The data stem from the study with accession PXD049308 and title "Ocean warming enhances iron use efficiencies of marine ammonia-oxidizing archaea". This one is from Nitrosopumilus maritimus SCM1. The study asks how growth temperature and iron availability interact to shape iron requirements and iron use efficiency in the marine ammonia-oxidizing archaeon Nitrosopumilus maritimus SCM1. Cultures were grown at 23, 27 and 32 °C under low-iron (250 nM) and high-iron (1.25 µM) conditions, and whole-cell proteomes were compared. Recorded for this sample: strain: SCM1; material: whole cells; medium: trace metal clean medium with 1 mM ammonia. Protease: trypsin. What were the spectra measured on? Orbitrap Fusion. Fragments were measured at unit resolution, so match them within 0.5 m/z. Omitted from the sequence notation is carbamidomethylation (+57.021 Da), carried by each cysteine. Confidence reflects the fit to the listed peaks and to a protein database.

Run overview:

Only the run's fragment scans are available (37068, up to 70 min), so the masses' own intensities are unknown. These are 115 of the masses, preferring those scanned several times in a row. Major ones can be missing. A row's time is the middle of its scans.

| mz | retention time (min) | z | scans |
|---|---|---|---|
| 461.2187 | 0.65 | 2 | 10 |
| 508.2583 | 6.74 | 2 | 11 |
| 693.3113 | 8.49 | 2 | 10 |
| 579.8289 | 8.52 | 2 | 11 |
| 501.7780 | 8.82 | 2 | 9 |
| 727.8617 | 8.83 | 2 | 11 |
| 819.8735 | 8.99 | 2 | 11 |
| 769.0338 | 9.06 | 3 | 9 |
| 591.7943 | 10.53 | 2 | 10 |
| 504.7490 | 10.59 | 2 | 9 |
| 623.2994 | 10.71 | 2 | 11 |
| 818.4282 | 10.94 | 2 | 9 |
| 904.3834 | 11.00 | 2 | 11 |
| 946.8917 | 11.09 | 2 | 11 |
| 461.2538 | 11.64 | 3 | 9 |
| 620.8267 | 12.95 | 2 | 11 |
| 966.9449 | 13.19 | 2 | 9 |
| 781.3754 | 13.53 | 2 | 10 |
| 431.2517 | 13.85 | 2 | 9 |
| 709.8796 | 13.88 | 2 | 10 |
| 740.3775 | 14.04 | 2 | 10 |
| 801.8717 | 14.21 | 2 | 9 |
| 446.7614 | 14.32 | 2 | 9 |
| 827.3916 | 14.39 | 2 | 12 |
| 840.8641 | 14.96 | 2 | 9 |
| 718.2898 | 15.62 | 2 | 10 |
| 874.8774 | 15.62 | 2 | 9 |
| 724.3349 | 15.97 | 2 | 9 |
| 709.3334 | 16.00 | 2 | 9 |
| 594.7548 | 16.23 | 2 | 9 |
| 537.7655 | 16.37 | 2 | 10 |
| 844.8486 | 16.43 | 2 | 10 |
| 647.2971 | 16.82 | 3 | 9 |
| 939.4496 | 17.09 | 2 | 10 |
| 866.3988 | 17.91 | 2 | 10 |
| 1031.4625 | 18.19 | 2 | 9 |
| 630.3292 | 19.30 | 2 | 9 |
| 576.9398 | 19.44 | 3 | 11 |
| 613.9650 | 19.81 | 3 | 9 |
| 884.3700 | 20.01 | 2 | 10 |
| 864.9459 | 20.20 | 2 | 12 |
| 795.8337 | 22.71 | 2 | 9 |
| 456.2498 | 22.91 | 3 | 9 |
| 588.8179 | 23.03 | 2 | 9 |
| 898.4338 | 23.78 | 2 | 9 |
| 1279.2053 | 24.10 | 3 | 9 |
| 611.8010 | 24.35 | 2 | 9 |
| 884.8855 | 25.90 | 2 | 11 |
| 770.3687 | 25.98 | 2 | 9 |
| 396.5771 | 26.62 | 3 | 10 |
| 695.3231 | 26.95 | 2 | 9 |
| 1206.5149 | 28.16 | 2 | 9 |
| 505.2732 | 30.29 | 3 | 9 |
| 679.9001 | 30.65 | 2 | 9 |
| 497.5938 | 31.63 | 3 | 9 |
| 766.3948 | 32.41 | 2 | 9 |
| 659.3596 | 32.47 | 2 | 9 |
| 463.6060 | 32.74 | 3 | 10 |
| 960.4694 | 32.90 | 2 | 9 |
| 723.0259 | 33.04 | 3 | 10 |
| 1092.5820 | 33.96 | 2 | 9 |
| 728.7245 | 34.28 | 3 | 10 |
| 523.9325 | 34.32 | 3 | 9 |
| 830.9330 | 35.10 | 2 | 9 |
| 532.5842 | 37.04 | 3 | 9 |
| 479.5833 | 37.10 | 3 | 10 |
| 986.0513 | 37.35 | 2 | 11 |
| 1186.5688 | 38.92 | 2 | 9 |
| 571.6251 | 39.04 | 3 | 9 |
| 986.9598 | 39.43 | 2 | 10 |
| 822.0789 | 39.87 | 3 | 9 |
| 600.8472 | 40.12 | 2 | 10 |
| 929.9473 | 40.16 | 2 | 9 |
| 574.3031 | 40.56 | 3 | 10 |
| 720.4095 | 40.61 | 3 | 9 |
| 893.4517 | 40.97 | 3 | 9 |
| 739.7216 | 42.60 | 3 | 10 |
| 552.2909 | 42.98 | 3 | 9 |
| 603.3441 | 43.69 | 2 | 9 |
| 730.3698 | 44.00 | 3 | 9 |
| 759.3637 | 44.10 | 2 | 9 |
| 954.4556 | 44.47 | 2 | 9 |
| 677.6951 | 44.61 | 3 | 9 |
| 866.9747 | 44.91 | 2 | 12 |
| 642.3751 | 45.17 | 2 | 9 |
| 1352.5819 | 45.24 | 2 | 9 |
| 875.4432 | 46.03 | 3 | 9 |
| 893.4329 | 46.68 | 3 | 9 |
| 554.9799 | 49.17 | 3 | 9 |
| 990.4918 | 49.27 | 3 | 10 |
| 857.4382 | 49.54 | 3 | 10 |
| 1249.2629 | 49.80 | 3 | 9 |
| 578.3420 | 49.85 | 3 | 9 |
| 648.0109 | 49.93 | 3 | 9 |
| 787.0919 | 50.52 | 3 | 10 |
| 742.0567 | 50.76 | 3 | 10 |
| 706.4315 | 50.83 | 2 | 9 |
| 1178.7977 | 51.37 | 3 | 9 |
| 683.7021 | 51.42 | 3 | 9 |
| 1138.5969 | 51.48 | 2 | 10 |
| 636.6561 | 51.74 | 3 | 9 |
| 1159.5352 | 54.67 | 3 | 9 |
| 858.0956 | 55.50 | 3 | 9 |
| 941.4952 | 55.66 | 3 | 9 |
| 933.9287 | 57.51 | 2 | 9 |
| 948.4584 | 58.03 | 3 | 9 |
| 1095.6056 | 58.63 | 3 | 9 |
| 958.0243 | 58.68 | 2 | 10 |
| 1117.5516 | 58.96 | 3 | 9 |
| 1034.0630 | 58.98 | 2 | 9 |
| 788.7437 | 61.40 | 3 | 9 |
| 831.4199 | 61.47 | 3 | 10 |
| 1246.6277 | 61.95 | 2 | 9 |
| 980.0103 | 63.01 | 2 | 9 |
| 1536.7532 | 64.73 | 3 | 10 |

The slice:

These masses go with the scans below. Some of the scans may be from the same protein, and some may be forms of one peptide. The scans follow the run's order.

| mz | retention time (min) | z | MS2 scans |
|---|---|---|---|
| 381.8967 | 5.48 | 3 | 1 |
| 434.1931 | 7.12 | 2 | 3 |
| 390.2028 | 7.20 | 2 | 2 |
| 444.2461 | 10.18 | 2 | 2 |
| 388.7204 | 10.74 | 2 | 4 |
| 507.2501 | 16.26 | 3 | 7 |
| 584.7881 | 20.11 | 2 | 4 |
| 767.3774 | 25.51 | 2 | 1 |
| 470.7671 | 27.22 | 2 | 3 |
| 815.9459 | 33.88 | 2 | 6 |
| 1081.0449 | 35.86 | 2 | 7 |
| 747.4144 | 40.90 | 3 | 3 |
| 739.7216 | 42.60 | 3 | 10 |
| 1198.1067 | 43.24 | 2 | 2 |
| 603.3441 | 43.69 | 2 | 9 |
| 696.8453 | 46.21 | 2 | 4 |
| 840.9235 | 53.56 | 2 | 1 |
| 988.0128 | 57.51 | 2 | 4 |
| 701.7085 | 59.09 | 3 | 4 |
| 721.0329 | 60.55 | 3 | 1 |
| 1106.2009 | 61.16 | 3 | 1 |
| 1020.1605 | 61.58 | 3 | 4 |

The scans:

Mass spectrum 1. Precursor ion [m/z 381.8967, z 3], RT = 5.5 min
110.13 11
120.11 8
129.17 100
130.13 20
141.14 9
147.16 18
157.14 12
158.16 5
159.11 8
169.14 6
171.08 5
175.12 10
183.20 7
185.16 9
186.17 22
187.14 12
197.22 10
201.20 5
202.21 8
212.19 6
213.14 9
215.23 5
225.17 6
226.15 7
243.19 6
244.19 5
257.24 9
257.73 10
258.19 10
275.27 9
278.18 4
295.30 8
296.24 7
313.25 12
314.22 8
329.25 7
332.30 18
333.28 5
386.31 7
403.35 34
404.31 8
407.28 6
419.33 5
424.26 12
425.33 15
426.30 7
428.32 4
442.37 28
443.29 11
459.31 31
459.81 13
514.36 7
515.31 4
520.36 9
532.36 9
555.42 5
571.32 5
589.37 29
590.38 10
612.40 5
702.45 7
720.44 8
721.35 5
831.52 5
Proposed sequence: KAIELGEAGKK
Probability: 99%
Competing matches: nothing close
Fragment assignments: 129.17 is y1-H2O, 147.16 is y1, 157.14 is b3++, 183.20 is b2-NH3, 197.22 is y6+++, 202.21 is y4++, 257.24 is y2-H2O, 257.73 is y5-H2O++, 275.27 is y2, 313.25 is b3, 332.30 is y3, 386.31 is y4-NH3, 403.35 is y4, 404.31 is y4 iso1, 424.26 is b4-H2O, 425.33 is b4-NH3, 442.37 is b4, 443.29 is b4 iso1, 514.36 is y5-H2O, 532.36 is y5, 555.42 is b5, 589.37 is y6, 590.38 is y6 iso1, 612.40 is b6, 702.45 is y7, 831.52 is y8

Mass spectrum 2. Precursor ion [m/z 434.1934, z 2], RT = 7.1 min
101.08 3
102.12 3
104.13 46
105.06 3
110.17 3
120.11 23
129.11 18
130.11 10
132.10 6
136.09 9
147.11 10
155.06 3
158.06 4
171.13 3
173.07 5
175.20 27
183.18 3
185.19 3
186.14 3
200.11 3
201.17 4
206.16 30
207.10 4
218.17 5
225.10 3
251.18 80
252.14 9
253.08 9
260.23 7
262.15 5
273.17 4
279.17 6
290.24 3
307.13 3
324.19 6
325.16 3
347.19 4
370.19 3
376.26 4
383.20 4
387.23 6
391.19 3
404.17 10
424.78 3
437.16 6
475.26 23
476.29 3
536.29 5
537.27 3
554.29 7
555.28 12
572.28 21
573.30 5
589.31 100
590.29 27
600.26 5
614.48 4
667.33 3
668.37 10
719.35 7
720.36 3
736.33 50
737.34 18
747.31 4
Proposed sequence: MFNANDR
Probability: 99%
Competing matches: nothing close
Fragment assignments: 120.11 is imm(F), 175.20 is y1, 251.18 is a2, 273.17 is y2-NH3, 279.17 is b2, 290.24 is y2, 376.26 is b3-NH3, 387.23 is y3-NH3, 404.17 is y3, 475.26 is y4, 476.29 is y4 iso1, 572.28 is y5-NH3, 573.30 is y5-NH3 iso1, 589.31 is y5, 590.29 is y5 iso1, 719.35 is y6-NH3, 720.36 is y6-NH3 iso1, 736.33 is y6, 737.34 is y6 iso1

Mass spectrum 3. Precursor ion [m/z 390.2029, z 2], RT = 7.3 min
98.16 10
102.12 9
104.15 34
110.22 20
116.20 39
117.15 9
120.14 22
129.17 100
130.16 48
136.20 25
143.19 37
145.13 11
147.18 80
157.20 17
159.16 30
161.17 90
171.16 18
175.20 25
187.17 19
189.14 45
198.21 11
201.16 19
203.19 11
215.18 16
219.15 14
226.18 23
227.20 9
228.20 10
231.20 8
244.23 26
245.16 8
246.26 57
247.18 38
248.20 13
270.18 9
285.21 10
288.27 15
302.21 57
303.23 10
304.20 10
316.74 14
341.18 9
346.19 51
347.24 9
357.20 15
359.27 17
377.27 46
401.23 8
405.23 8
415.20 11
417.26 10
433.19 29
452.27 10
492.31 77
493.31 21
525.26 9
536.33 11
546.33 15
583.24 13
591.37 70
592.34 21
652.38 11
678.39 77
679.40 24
Proposed sequence: TSVDMVK
Probability: 99%
Competing matches: nothing close
Fragment assignments: 104.15 is imm(M), 129.17 is y1-H2O, 147.18 is y1, 161.17 is a2, 171.16 is b2-H2O, 189.14 is b2, 228.20 is y2-H2O, 246.26 is y2, 270.18 is b3-H2O, 288.27 is b3, 359.27 is y3-H2O, 377.27 is y3, 492.31 is y4, 493.31 is y4 iso1, 591.37 is y5, 592.34 is y5 iso1, 678.39 is y6, 679.40 is y6 iso1

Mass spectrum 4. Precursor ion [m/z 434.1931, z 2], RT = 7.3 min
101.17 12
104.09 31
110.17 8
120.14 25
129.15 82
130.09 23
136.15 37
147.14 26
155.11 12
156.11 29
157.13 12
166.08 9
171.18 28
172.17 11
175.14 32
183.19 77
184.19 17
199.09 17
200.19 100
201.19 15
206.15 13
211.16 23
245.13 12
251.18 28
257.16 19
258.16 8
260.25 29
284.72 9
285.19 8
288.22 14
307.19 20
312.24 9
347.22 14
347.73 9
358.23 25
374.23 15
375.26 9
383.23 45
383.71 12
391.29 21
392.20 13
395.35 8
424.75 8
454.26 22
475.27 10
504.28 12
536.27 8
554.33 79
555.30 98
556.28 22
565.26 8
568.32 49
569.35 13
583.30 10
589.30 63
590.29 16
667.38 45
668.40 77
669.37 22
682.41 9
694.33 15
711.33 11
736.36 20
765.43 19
The same precursor as scan 2 and at about the same time. The peaks in common include scan 2's y1, y4, y5 and y6.
Proposed sequence: MFNANDR
Probability: 90%
Competing matches: nothing close
Fragment assignments: 120.14 is imm(F), 175.14 is y1, 251.18 is a2, 475.27 is y4, 589.30 is y5, 590.29 is y5 iso1, 736.36 is y6

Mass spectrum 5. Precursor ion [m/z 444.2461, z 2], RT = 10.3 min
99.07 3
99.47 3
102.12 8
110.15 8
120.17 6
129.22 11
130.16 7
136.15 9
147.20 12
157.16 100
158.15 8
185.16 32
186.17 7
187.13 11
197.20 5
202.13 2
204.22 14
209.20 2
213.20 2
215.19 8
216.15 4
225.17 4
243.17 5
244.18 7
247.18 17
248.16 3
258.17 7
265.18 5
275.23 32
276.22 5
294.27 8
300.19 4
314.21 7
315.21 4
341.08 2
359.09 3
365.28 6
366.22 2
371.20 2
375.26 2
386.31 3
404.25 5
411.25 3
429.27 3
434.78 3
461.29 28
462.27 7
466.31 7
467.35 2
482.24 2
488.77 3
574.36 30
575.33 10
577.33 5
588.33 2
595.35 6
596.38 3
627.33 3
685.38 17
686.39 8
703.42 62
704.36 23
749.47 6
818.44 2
Proposed sequence: AIELGEAGK
Probability: 99%
Competing matches: nothing close
Fragment assignments: 129.22 is y1-H2O, 147.20 is y1, 157.16 is a2, 185.16 is b2, 187.13 is y2-NH3, 204.22 is y2, 258.17 is y3-NH3, 275.23 is y3, 314.21 is b3, 386.31 is y4-H2O, 404.25 is y4, 461.29 is y5, 462.27 is y5 iso1, 466.31 is b5-H2O, 467.35 is b5-H2O iso1, 574.36 is y6, 575.33 is y6 iso1, 595.35 is b6-H2O, 596.38 is b6-H2O iso1, 685.38 is y7-H2O, 703.42 is y7, 704.36 is y7 iso1

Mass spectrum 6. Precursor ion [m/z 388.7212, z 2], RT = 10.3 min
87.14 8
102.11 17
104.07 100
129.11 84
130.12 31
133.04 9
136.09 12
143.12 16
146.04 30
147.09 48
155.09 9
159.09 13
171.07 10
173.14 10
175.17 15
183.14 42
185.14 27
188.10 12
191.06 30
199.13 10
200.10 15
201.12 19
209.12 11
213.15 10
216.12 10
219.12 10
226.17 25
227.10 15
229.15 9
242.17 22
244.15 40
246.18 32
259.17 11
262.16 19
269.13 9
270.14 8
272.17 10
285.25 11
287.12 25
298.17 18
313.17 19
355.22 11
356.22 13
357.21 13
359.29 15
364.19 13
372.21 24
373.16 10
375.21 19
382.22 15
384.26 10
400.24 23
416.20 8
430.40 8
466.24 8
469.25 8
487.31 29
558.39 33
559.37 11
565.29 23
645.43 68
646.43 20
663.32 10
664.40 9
Proposed sequence: MSAGALVK
Probability: 99%
Competing matches: nothing close
Fragment assignments: 129.11 is y1-H2O, 147.09 is y1, 191.06 is a2, 201.12 is b2-H2O, 219.12 is b2, 229.15 is y2-NH3, 244.15 is y5++, 246.18 is y2, 262.16 is a3, 272.17 is b3-H2O, 359.29 is y3, 430.40 is y4, 469.25 is y5-H2O, 487.31 is y5, 558.39 is y6, 559.37 is y6 iso1, 645.43 is y7, 646.43 is y7 iso1

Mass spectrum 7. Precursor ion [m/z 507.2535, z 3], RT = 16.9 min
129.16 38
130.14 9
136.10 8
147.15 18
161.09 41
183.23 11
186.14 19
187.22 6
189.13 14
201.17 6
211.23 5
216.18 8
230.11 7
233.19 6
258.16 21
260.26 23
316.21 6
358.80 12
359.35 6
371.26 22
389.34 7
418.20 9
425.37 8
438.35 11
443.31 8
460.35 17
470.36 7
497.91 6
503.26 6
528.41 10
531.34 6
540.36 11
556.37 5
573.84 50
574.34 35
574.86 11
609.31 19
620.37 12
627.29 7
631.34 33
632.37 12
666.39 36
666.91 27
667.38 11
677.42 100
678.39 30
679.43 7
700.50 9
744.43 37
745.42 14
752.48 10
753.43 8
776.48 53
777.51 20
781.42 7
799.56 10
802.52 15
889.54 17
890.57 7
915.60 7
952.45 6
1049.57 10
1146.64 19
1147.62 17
Proposed sequence: GMGKPCIVGCAELK
Probability: 99%
Competing matches: nothing close
Fragment assignments: 129.16 is y1-H2O, 147.15 is y1, 161.09 is a2, 189.13 is b2, 260.26 is y2, 316.21 is b6++, 371.26 is y3-H2O, 389.34 is y3, 443.31 is y4-NH3 or a5, 460.35 is y4, 573.84 is y10++, 620.37 is y5, 631.34 is b6, 632.37 is b6 iso1, 666.39 is y12++, 677.42 is y6, 678.39 is y6 iso1, 744.43 is b7, 745.42 is b7 iso1, 776.48 is y7, 777.51 is y7 iso1, 889.54 is y8, 890.57 is y8 iso1, 1049.57 is y9, 1146.64 is y10, 1147.62 is y10 iso1

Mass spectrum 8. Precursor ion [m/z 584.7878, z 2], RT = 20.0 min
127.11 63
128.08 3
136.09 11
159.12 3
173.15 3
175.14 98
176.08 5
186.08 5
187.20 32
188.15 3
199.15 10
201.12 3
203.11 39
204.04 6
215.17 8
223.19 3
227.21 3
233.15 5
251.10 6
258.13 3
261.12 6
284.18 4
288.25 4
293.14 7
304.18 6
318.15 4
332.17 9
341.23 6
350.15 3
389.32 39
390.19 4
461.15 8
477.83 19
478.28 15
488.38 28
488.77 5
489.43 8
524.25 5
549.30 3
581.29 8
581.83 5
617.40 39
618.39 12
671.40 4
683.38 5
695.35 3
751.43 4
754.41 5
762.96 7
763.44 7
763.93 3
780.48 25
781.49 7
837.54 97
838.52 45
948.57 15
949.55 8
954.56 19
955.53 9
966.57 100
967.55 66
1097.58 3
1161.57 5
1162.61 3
Proposed sequence: AMEGYEVTIR
Probability: 99%
Competing matches: nothing close
Fragment assignments: 136.09 is imm(Y), 175.14 is y1 or a2, 203.11 is b2, 288.25 is y2, 304.18 is a3, 332.17 is b3, 389.32 is y3, 390.19 is y3 iso1, 488.38 is y4, 524.25 is a5, 549.30 is y9++, 617.40 is y5, 618.39 is y5 iso1, 763.44 is y6-NH3, 780.48 is y6, 781.49 is y6 iso1, 837.54 is y7, 838.52 is y7 iso1, 948.57 is y8-H2O, 966.57 is y8, 967.55 is y8 iso1, 1097.58 is y9

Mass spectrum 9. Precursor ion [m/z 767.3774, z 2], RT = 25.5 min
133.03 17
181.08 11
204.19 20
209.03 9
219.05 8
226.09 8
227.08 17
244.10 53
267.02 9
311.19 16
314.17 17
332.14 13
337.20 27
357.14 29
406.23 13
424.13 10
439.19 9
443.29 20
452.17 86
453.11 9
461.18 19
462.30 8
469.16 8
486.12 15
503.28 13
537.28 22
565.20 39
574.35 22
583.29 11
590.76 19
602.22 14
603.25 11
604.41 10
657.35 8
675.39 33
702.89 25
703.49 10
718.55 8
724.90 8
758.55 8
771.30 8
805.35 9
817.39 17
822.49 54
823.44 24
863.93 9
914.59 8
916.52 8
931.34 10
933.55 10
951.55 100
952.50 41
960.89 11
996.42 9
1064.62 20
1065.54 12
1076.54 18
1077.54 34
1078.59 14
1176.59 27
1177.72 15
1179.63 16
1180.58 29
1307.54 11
Proposed sequence: EPQDIEFTIEQGK
Probability: 99%
Competing matches: nothing close
Fragment assignments: 204.19 is y2, 209.03 is b2-H2O, 227.08 is b2, 314.17 is y3-H2O, 332.14 is y3, 337.20 is b3-H2O, 443.29 is y4-H2O, 452.17 is b4-H2O, 461.18 is y4, 462.30 is y4 iso1, 565.20 is b5-H2O, 574.35 is y5, 583.29 is b5, 657.35 is y6-H2O, 675.39 is y6, 702.89 is y12++, 758.55 is parent-H2O++, 822.49 is y7, 823.44 is y7 iso1, 933.55 is y8-H2O, 951.55 is y8, 952.50 is y8 iso1, 1064.62 is y9, 1065.54 is y9 iso1, 1179.63 is y10, 1307.54 is y11

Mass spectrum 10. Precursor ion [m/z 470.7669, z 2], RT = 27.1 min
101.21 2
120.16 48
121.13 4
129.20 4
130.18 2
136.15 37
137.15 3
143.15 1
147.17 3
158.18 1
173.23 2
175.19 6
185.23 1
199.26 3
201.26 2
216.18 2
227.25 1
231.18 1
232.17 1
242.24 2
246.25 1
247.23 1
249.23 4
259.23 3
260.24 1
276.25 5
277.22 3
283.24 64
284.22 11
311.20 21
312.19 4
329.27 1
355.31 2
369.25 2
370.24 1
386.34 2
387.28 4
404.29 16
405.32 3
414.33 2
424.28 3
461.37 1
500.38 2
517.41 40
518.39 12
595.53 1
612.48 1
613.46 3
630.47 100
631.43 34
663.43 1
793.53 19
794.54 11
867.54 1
Proposed sequence: FYLLQTR
Probability: 99%
Competing matches: nothing close
Fragment assignments: 136.15 is imm(Y), 175.19 is y1, 276.25 is y2, 283.24 is a2, 311.20 is b2, 387.28 is y3-NH3, 404.29 is y3, 405.32 is y3 iso1, 424.28 is b3, 517.41 is y4, 518.39 is y4 iso1, 613.46 is y5-NH3, 630.47 is y5, 631.43 is y5 iso1, 793.53 is y6, 794.54 is y6 iso1

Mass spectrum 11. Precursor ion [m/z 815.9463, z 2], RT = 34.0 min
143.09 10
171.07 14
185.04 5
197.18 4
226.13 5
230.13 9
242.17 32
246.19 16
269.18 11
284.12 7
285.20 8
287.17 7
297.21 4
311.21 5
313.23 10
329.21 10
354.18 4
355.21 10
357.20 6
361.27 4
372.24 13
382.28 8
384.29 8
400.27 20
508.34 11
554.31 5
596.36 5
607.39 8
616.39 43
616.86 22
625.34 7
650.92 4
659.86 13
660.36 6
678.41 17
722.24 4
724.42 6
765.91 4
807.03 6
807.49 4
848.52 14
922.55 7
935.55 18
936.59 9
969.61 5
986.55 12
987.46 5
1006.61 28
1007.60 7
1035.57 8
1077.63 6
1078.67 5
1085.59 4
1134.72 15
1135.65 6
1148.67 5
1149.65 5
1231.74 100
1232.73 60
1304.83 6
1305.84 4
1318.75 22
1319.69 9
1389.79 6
Proposed sequence: GIAASPGAASGIAVFDVK
Probability: 99%
Competing matches: nothing close
Fragment assignments: 143.09 is a2, 171.07 is b2, 242.17 is b3, 246.19 is y2, 285.20 is a4, 313.23 is b4, 361.27 is y3, 372.24 is a5, 382.28 is b5-H2O, 400.27 is b5, 508.34 is y4, 554.31 is b7, 616.39 is y13++, 625.34 is b8, 650.92 is y14-H2O++, 659.86 is y14++, 660.36 is y6-H2O, 678.41 is y6, 807.03 is parent-H2O++, 848.52 is y8, 935.55 is y9, 936.59 is y9 iso1, 1006.61 is y10, 1077.63 is y11, 1078.67 is y11 iso1, 1134.72 is y12, 1135.65 is y12 iso1, 1231.74 is y13, 1232.73 is y13 iso1, 1318.75 is y14, 1319.69 is y14 iso1, 1389.79 is y15

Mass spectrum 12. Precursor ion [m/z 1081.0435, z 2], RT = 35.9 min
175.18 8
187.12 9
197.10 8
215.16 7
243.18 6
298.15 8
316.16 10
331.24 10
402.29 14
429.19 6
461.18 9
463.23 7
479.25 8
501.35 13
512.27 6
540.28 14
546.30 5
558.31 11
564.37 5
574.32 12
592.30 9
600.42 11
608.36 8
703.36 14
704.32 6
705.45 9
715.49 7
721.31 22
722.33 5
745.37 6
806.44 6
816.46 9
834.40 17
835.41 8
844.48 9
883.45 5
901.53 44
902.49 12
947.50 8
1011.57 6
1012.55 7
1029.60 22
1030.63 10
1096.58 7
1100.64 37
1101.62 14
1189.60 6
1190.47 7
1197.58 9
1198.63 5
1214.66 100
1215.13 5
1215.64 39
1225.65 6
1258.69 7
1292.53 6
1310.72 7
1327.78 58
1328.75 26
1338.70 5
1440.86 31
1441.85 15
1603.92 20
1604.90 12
Proposed sequence: EIEGEYLINAQGEDVVAGVR
Probability: 99%
Competing matches: nothing close
Fragment assignments: 175.18 is y1, 215.16 is a2, 243.18 is b2, 331.24 is y3, 402.29 is y4, 429.19 is b4, 501.35 is y5, 540.28 is b5-H2O, 558.31 is b5, 600.42 is y6, 703.36 is b6-H2O, 715.49 is y7, 721.31 is b6, 722.33 is b6 iso1, 806.44 is a7, 816.46 is b7-H2O, 834.40 is b7, 835.41 is b7 iso1, 844.48 is y8, 883.45 is y9-H2O, 901.53 is y9, 902.49 is y9 iso1, 947.50 is b8, 1011.57 is y10-H2O, 1012.55 is y10-NH3, 1029.60 is y10, 1030.63 is y10 iso1, 1100.64 is y11, 1101.62 is y11 iso1, 1197.58 is y12-NH3, 1198.63 is y12-NH3 iso1, 1214.66 is y12, 1310.72 is y13-NH3, 1327.78 is y13, 1328.75 is y13 iso1, 1440.86 is y14, 1441.85 is y14 iso1, 1603.92 is y15, 1604.90 is y15 iso1

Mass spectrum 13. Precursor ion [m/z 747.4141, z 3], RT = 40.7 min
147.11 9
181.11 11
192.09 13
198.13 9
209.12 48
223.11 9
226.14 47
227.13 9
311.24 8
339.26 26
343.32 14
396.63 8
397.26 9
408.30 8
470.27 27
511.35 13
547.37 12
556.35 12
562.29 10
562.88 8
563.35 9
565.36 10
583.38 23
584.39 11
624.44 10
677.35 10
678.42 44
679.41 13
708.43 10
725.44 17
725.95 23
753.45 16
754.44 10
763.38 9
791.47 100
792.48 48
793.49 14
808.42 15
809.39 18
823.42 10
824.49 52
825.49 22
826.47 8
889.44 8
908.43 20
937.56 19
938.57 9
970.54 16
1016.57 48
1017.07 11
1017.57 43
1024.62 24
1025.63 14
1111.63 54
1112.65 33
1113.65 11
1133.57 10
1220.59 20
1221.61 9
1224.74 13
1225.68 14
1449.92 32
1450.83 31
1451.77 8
Proposed sequence: AHPQIMIPQISSIAELNHIK
Probability: 99%
Competing matches: nothing close
Fragment assignments: 147.11 is y1, 181.11 is a2, 209.12 is b2, 396.63 is b7++, 397.26 is y3, 511.35 is y4, 547.37 is b5, 556.35 is y10++ or b10-H2O++, 565.36 is b10++ or y15+++, 624.44 is y5, 678.42 is b6 or y18+++, 725.44 is y13++, 753.45 is y6, 791.47 is b7, 792.48 is b7 iso1, 809.39 is b15++, 824.49 is y7, 825.49 is y7 iso1, 937.56 is y8, 938.57 is y8 iso1, 1016.57 is b9 or y18++, 1024.62 is y9, 1025.63 is y9 iso1, 1111.63 is y10, 1112.65 is y10 iso1, 1224.74 is y11, 1449.92 is y13, 1450.83 is y13 iso1

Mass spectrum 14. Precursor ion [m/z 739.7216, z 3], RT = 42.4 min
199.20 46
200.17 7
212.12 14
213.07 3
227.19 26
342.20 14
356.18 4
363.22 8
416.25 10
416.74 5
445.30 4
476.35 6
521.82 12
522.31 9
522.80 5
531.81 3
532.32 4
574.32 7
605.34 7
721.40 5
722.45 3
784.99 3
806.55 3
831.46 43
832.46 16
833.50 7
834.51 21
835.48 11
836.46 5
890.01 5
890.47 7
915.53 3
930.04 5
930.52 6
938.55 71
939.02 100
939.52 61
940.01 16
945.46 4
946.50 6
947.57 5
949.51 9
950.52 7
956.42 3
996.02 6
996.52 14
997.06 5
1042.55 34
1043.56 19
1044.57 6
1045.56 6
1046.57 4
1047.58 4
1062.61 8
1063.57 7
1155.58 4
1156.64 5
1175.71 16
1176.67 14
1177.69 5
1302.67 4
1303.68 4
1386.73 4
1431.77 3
Proposed sequence: LLDPPLHEFLPNPEELSEK
Probability: 99%
Competing matches: nothing close
Fragment assignments: 199.20 is a2, 227.19 is b2, 342.20 is b3, 363.22 is y3, 416.25 is y7++, 476.35 is y4, 521.82 is y9++, 531.81 is b9++, 605.34 is y5, 784.99 is y13++, 831.46 is y7, 832.46 is y7 iso1, 890.01 is y15++, 915.53 is b8, 938.55 is y16++, 945.46 is y8, 996.02 is y17++, 1042.55 is y9, 1043.56 is y9 iso1, 1062.61 is b9, 1063.57 is b9 iso1, 1155.58 is y10, 1175.71 is b10, 1176.67 is b10 iso1, 1302.67 is y11, 1386.73 is b12, 1431.77 is y12

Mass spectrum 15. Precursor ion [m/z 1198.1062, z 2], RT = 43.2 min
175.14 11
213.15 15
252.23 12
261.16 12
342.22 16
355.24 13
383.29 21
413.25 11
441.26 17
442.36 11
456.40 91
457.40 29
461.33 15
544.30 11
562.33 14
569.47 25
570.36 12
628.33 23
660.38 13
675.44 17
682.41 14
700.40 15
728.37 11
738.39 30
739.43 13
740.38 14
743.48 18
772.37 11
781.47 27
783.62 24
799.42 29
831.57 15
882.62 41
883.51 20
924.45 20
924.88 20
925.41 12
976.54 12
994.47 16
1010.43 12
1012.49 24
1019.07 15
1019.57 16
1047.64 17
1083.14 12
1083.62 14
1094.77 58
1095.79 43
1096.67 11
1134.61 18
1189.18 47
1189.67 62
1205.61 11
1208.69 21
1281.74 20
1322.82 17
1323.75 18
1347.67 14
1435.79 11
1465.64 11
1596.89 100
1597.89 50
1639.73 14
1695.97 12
Proposed sequence: ETKPEDVPAFFSSEGVLTSLGGK
Probability: 99%
Competing matches: nothing close
Fragment assignments: 213.15 is b2-H2O, 261.16 is y3, 342.22 is b3-NH3, 456.40 is b4, 457.40 is b4 iso1, 461.33 is y5, 544.30 is y6-H2O, 562.33 is y6, 675.44 is y7, 682.41 is b6-H2O, 700.40 is b6, 781.47 is b7-H2O, 799.42 is b7, 831.57 is y9, 1019.07 is y20++, 1047.64 is y11, 1083.14 is y21++, 1134.61 is y12, 1189.18 is parent-H2O++, 1281.74 is y13, 1435.79 is b13, 1596.89 is y16, 1597.89 is y16 iso1, 1695.97 is y17

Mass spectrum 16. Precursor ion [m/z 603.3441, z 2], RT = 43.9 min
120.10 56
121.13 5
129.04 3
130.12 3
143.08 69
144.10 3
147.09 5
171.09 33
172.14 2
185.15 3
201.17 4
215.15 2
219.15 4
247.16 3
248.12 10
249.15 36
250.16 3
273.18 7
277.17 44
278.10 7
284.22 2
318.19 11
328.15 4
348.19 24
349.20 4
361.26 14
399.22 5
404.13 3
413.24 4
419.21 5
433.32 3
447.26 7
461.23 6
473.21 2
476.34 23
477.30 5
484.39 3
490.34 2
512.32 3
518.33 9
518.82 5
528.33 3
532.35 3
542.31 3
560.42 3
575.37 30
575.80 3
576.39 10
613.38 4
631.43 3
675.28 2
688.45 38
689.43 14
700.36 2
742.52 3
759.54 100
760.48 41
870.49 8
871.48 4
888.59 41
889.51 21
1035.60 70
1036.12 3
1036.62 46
Proposed sequence: AVFEALVDLTK
Probability: 99%
Competing matches: nothing close
Fragment assignments: 120.10 is imm(F), 129.04 is y1-H2O, 130.12 is y1-NH3, 143.08 is a2, 147.09 is y1, 171.09 is b2, 248.12 is y2, 318.19 is b3, 361.26 is y3, 419.21 is a4, 447.26 is b4, 476.34 is y4, 477.30 is y4 iso1, 490.34 is a5, 518.33 is b5, 575.37 is y5, 613.38 is b6-H2O, 631.43 is b6, 688.45 is y6, 689.43 is y6 iso1, 742.52 is y7-NH3, 759.54 is y7, 760.48 is y7 iso1, 870.49 is y8-H2O, 888.59 is y8, 889.51 is y8 iso1, 1035.60 is y9

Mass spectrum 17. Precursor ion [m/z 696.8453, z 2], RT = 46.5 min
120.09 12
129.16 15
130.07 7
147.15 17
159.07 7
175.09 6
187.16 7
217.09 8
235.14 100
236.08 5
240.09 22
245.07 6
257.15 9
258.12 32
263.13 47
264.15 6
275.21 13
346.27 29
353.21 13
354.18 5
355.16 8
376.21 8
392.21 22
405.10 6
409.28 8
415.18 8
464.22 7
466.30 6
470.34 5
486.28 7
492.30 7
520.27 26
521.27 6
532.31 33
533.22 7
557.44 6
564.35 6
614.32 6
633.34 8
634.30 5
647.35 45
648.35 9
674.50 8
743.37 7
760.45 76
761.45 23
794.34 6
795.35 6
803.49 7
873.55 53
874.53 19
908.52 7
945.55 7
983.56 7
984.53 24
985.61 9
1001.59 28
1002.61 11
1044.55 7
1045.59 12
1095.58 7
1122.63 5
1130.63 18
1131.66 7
Proposed sequence: DFEQILDWAQK
Probability: 99%
Competing matches: nothing close
Fragment assignments: 120.09 is imm(F), 129.16 is y1-H2O, 147.15 is y1, 159.07 is imm(W), 235.14 is a2, 245.07 is b2-H2O, 257.15 is y2-H2O, 263.13 is b2, 275.21 is y2, 346.27 is y3, 392.21 is b3, 520.27 is b4, 521.27 is b4 iso1, 532.31 is y4, 533.22 is y4 iso1, 633.34 is b5, 647.35 is y5, 648.35 is y5 iso1, 743.37 is y6-NH3, 760.45 is y6, 761.45 is y6 iso1, 873.55 is y7, 874.53 is y7 iso1, 983.56 is y8-H2O, 984.53 is y8-NH3, 985.61 is y8-NH3 iso1, 1001.59 is y8, 1002.61 is y8 iso1, 1130.63 is y9, 1131.66 is y9 iso1

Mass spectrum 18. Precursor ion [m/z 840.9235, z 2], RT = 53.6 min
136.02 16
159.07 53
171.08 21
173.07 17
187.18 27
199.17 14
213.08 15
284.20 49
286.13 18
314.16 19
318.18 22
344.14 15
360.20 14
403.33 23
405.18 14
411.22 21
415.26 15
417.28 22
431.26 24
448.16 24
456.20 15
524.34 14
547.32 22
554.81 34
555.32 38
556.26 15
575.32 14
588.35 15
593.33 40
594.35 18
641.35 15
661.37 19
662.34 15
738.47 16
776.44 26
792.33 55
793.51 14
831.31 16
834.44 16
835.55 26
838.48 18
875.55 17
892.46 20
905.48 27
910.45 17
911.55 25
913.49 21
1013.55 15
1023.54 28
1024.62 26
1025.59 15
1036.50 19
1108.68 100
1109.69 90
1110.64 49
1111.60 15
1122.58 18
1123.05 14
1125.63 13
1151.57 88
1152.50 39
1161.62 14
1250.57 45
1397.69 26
Proposed sequence: IGLFVDMIMAENAEK
Probability: 99%
Competing matches: nothing close
Fragment assignments: 171.08 is b2, 284.20 is b3, 403.33 is a4, 431.26 is b4, 661.37 is y6, 776.44 is b7, 792.33 is y7, 793.51 is y7 iso1, 905.48 is y8, 1036.50 is y9, 1151.57 is y10, 1152.50 is y10 iso1, 1250.57 is y11, 1397.69 is y12

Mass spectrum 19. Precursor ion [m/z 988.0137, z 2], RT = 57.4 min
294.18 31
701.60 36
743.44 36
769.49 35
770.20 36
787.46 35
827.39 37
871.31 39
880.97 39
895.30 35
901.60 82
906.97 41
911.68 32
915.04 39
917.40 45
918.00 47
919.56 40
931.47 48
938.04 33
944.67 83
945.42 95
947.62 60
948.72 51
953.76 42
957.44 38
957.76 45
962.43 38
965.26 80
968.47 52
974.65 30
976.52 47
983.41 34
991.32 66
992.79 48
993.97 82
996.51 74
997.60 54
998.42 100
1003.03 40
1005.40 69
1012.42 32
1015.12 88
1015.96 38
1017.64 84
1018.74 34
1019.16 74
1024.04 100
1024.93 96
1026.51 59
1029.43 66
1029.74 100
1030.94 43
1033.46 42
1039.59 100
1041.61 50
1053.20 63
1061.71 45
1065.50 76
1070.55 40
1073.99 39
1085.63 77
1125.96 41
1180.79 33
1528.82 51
Proposed sequence: FPDSPNEQLGLAIEAVFK
Probability: 90%
Competing matches: nothing close
Fragment assignments: 294.18 is y2, 787.46 is b7, 947.62 is y9, 1085.63 is b10, 1528.82 is y14

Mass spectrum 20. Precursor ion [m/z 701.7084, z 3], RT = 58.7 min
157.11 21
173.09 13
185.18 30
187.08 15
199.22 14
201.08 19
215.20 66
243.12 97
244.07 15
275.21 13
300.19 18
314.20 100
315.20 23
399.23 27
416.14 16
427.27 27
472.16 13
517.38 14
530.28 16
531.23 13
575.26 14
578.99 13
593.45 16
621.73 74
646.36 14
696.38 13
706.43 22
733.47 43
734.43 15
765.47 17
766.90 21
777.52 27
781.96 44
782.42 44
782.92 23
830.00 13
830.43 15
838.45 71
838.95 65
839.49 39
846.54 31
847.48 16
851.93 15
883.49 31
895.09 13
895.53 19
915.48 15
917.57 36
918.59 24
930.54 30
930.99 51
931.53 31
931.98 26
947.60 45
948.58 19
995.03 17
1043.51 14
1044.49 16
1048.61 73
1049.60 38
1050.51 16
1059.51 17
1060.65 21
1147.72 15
Proposed sequence: IEAILGENDVMAISEELKK via the M+1 peak
Probability: 90%
Competing matches: nothing close
Fragment assignments: 215.20 is a2, 243.12 is b2, 275.21 is y2, 314.20 is b3, 427.27 is b4, 517.38 is y4, 593.45 is b11++, 646.36 is y5, 733.47 is y6, 734.43 is y6 iso1, 781.96 is y14++, 838.45 is y15++, 846.54 is y7, 847.48 is y7 iso1, 895.09 is y16++, 917.57 is y8, 918.59 is y8 iso1, 930.99 is y17++, 995.03 is y18++, 1048.61 is y9, 1049.60 is y9 iso1, 1147.72 is y10

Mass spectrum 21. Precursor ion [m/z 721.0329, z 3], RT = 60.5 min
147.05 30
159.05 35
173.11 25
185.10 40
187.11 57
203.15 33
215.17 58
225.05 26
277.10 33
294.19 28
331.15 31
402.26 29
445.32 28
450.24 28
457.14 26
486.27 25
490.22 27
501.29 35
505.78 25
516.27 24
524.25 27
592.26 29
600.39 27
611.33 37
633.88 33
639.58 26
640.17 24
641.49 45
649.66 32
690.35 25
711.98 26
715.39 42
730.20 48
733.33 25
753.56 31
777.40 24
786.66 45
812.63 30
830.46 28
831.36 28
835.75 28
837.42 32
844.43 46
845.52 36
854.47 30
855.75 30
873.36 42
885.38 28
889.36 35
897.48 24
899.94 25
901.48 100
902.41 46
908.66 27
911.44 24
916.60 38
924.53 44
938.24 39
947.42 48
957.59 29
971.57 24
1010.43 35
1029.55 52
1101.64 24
Same neutral mass as scan 12, at another charge, but 25 min later. Shared peaks include that scan's y3, y4, y5, y6, y7, y8, y9 and y10.
Proposed sequence: EIEGEYLINAQGEDVVAGVR
Probability: 90%
Competing matches: nothing close
Fragment assignments: 215.17 is a2, 225.05 is b2-H2O, 331.15 is y3, 402.26 is y4, 501.29 is y5, 600.39 is y6, 711.98 is y14-H2O++, 715.39 is y7, 844.43 is y8, 901.48 is y9, 902.41 is y9 iso1, 947.42 is b8, 1029.55 is y10

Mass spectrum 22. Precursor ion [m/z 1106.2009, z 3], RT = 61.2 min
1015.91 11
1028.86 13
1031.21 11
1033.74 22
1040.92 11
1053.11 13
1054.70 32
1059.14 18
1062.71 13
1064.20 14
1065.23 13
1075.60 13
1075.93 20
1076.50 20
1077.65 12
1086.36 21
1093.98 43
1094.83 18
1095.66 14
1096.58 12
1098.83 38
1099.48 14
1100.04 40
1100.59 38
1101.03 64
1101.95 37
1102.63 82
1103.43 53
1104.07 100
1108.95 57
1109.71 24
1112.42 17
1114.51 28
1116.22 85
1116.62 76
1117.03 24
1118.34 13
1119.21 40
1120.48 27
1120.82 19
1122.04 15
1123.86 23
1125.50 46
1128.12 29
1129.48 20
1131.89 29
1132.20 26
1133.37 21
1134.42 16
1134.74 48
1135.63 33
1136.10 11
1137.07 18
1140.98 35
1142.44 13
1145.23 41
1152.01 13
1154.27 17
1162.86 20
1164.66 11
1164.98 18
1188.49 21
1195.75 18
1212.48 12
Proposed sequence: not identified

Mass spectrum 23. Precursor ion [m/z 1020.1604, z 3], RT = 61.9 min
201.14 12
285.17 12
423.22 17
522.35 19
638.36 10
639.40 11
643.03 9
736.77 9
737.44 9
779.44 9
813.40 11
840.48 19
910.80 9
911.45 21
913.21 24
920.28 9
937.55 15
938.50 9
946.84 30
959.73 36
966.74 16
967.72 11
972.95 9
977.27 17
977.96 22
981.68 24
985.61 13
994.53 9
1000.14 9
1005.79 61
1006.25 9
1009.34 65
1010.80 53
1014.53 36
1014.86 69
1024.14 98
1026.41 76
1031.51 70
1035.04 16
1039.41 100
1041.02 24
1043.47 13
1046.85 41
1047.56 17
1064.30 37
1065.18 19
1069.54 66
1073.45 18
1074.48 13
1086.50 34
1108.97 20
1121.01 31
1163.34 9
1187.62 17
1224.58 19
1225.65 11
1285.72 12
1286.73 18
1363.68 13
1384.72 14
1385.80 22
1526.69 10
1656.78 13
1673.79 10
Proposed sequence: DIANGTAVNVVTMVFGNMGDDSATGVVFTR
Probability: 90%
Competing matches: nothing close
Fragment assignments: 201.14 is a2, 423.22 is y3, 522.35 is y4, 779.44 is y7, 937.55 is y9, 946.84 is b19++, 1014.53 is parent-H2O+++, 1043.47 is y20-H2O++, 1224.58 is y12, 1225.65 is y12 iso1, 1285.72 is y25-H2O++, 1286.73 is b13, 1385.80 is b14, 1526.69 is y15, 1656.78 is y16-NH3, 1673.79 is y16

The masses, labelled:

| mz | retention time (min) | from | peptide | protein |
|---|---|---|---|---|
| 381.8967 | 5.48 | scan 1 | KAIELGEAGKK | pyruvate, phosphate dikinase (A9A2D6) |
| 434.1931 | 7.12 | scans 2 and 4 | MFNANDR | pyruvate, phosphate dikinase (A9A2D6) |
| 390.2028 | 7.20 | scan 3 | TSVDMVK | pyruvate, phosphate dikinase (A9A2D6) |
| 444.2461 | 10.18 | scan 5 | AIELGEAGK | pyruvate, phosphate dikinase (A9A2D6) |
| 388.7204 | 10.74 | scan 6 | MSAGALVK | pyruvate, phosphate dikinase (A9A2D6) |
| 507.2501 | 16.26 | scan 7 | GMGKPCIVGCAELK | pyruvate, phosphate dikinase (A9A2D6) |
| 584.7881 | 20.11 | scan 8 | AMEGYEVTIR | pyruvate, phosphate dikinase (A9A2D6) |
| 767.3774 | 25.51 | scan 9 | EPQDIEFTIEQGK | pyruvate, phosphate dikinase (A9A2D6) |
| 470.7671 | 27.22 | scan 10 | FYLLQTR | pyruvate, phosphate dikinase (A9A2D6) |
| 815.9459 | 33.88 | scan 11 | GIAASPGAASGIAVFDVK | pyruvate, phosphate dikinase (A9A2D6) |
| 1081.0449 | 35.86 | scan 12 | EIEGEYLINAQGEDVVAGVR | pyruvate, phosphate dikinase (A9A2D6) |
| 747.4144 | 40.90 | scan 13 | AHPQIMIPQISSIAELNHIK | pyruvate, phosphate dikinase (A9A2D6) |
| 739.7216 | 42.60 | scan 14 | LLDPPLHEFLPNPEELSEK | pyruvate, phosphate dikinase (A9A2D6) |
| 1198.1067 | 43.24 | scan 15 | ETKPEDVPAFFSSEGVLTSLGGK | pyruvate, phosphate dikinase (A9A2D6) |
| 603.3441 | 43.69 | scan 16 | AVFEALVDLTK | pyruvate, phosphate dikinase (A9A2D6) |
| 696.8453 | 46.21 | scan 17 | DFEQILDWAQK | pyruvate, phosphate dikinase (A9A2D6) |
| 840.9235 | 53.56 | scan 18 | IGLFVDMIMAENAEK | pyruvate, phosphate dikinase (A9A2D6) |
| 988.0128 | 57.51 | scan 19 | FPDSPNEQLGLAIEAVFK | pyruvate, phosphate dikinase (A9A2D6) |
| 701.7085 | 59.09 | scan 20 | IEAILGENDVMAISEELKK via the M+1 peak | Nitrogen regulatory protein P-II (A9A354) |
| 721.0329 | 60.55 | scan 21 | EIEGEYLINAQGEDVVAGVR | pyruvate, phosphate dikinase (A9A2D6) |
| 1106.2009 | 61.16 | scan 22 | unassigned | - |
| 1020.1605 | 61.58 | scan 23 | DIANGTAVNVVTMVFGNMGDDSATGVVFTR | pyruvate, phosphate dikinase (A9A2D6) |

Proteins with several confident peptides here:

- Scans 1, 2, 3, 4, 5, 6, 7, 8, 9, 10, 11, 12, 13, 14, 15, 16, 17, 18, 19, 21 and 23: 19 peptides of pyruvate, phosphate dikinase (Nmar_0951, A9A2D6). These scans cover residues 197-214, 233-262, 270-289, 321-340, 344-358, 398-426, 433-455, 465-478, 523-533, 568-589, 611-639, 693-703 and 708-727 of its 887 residues.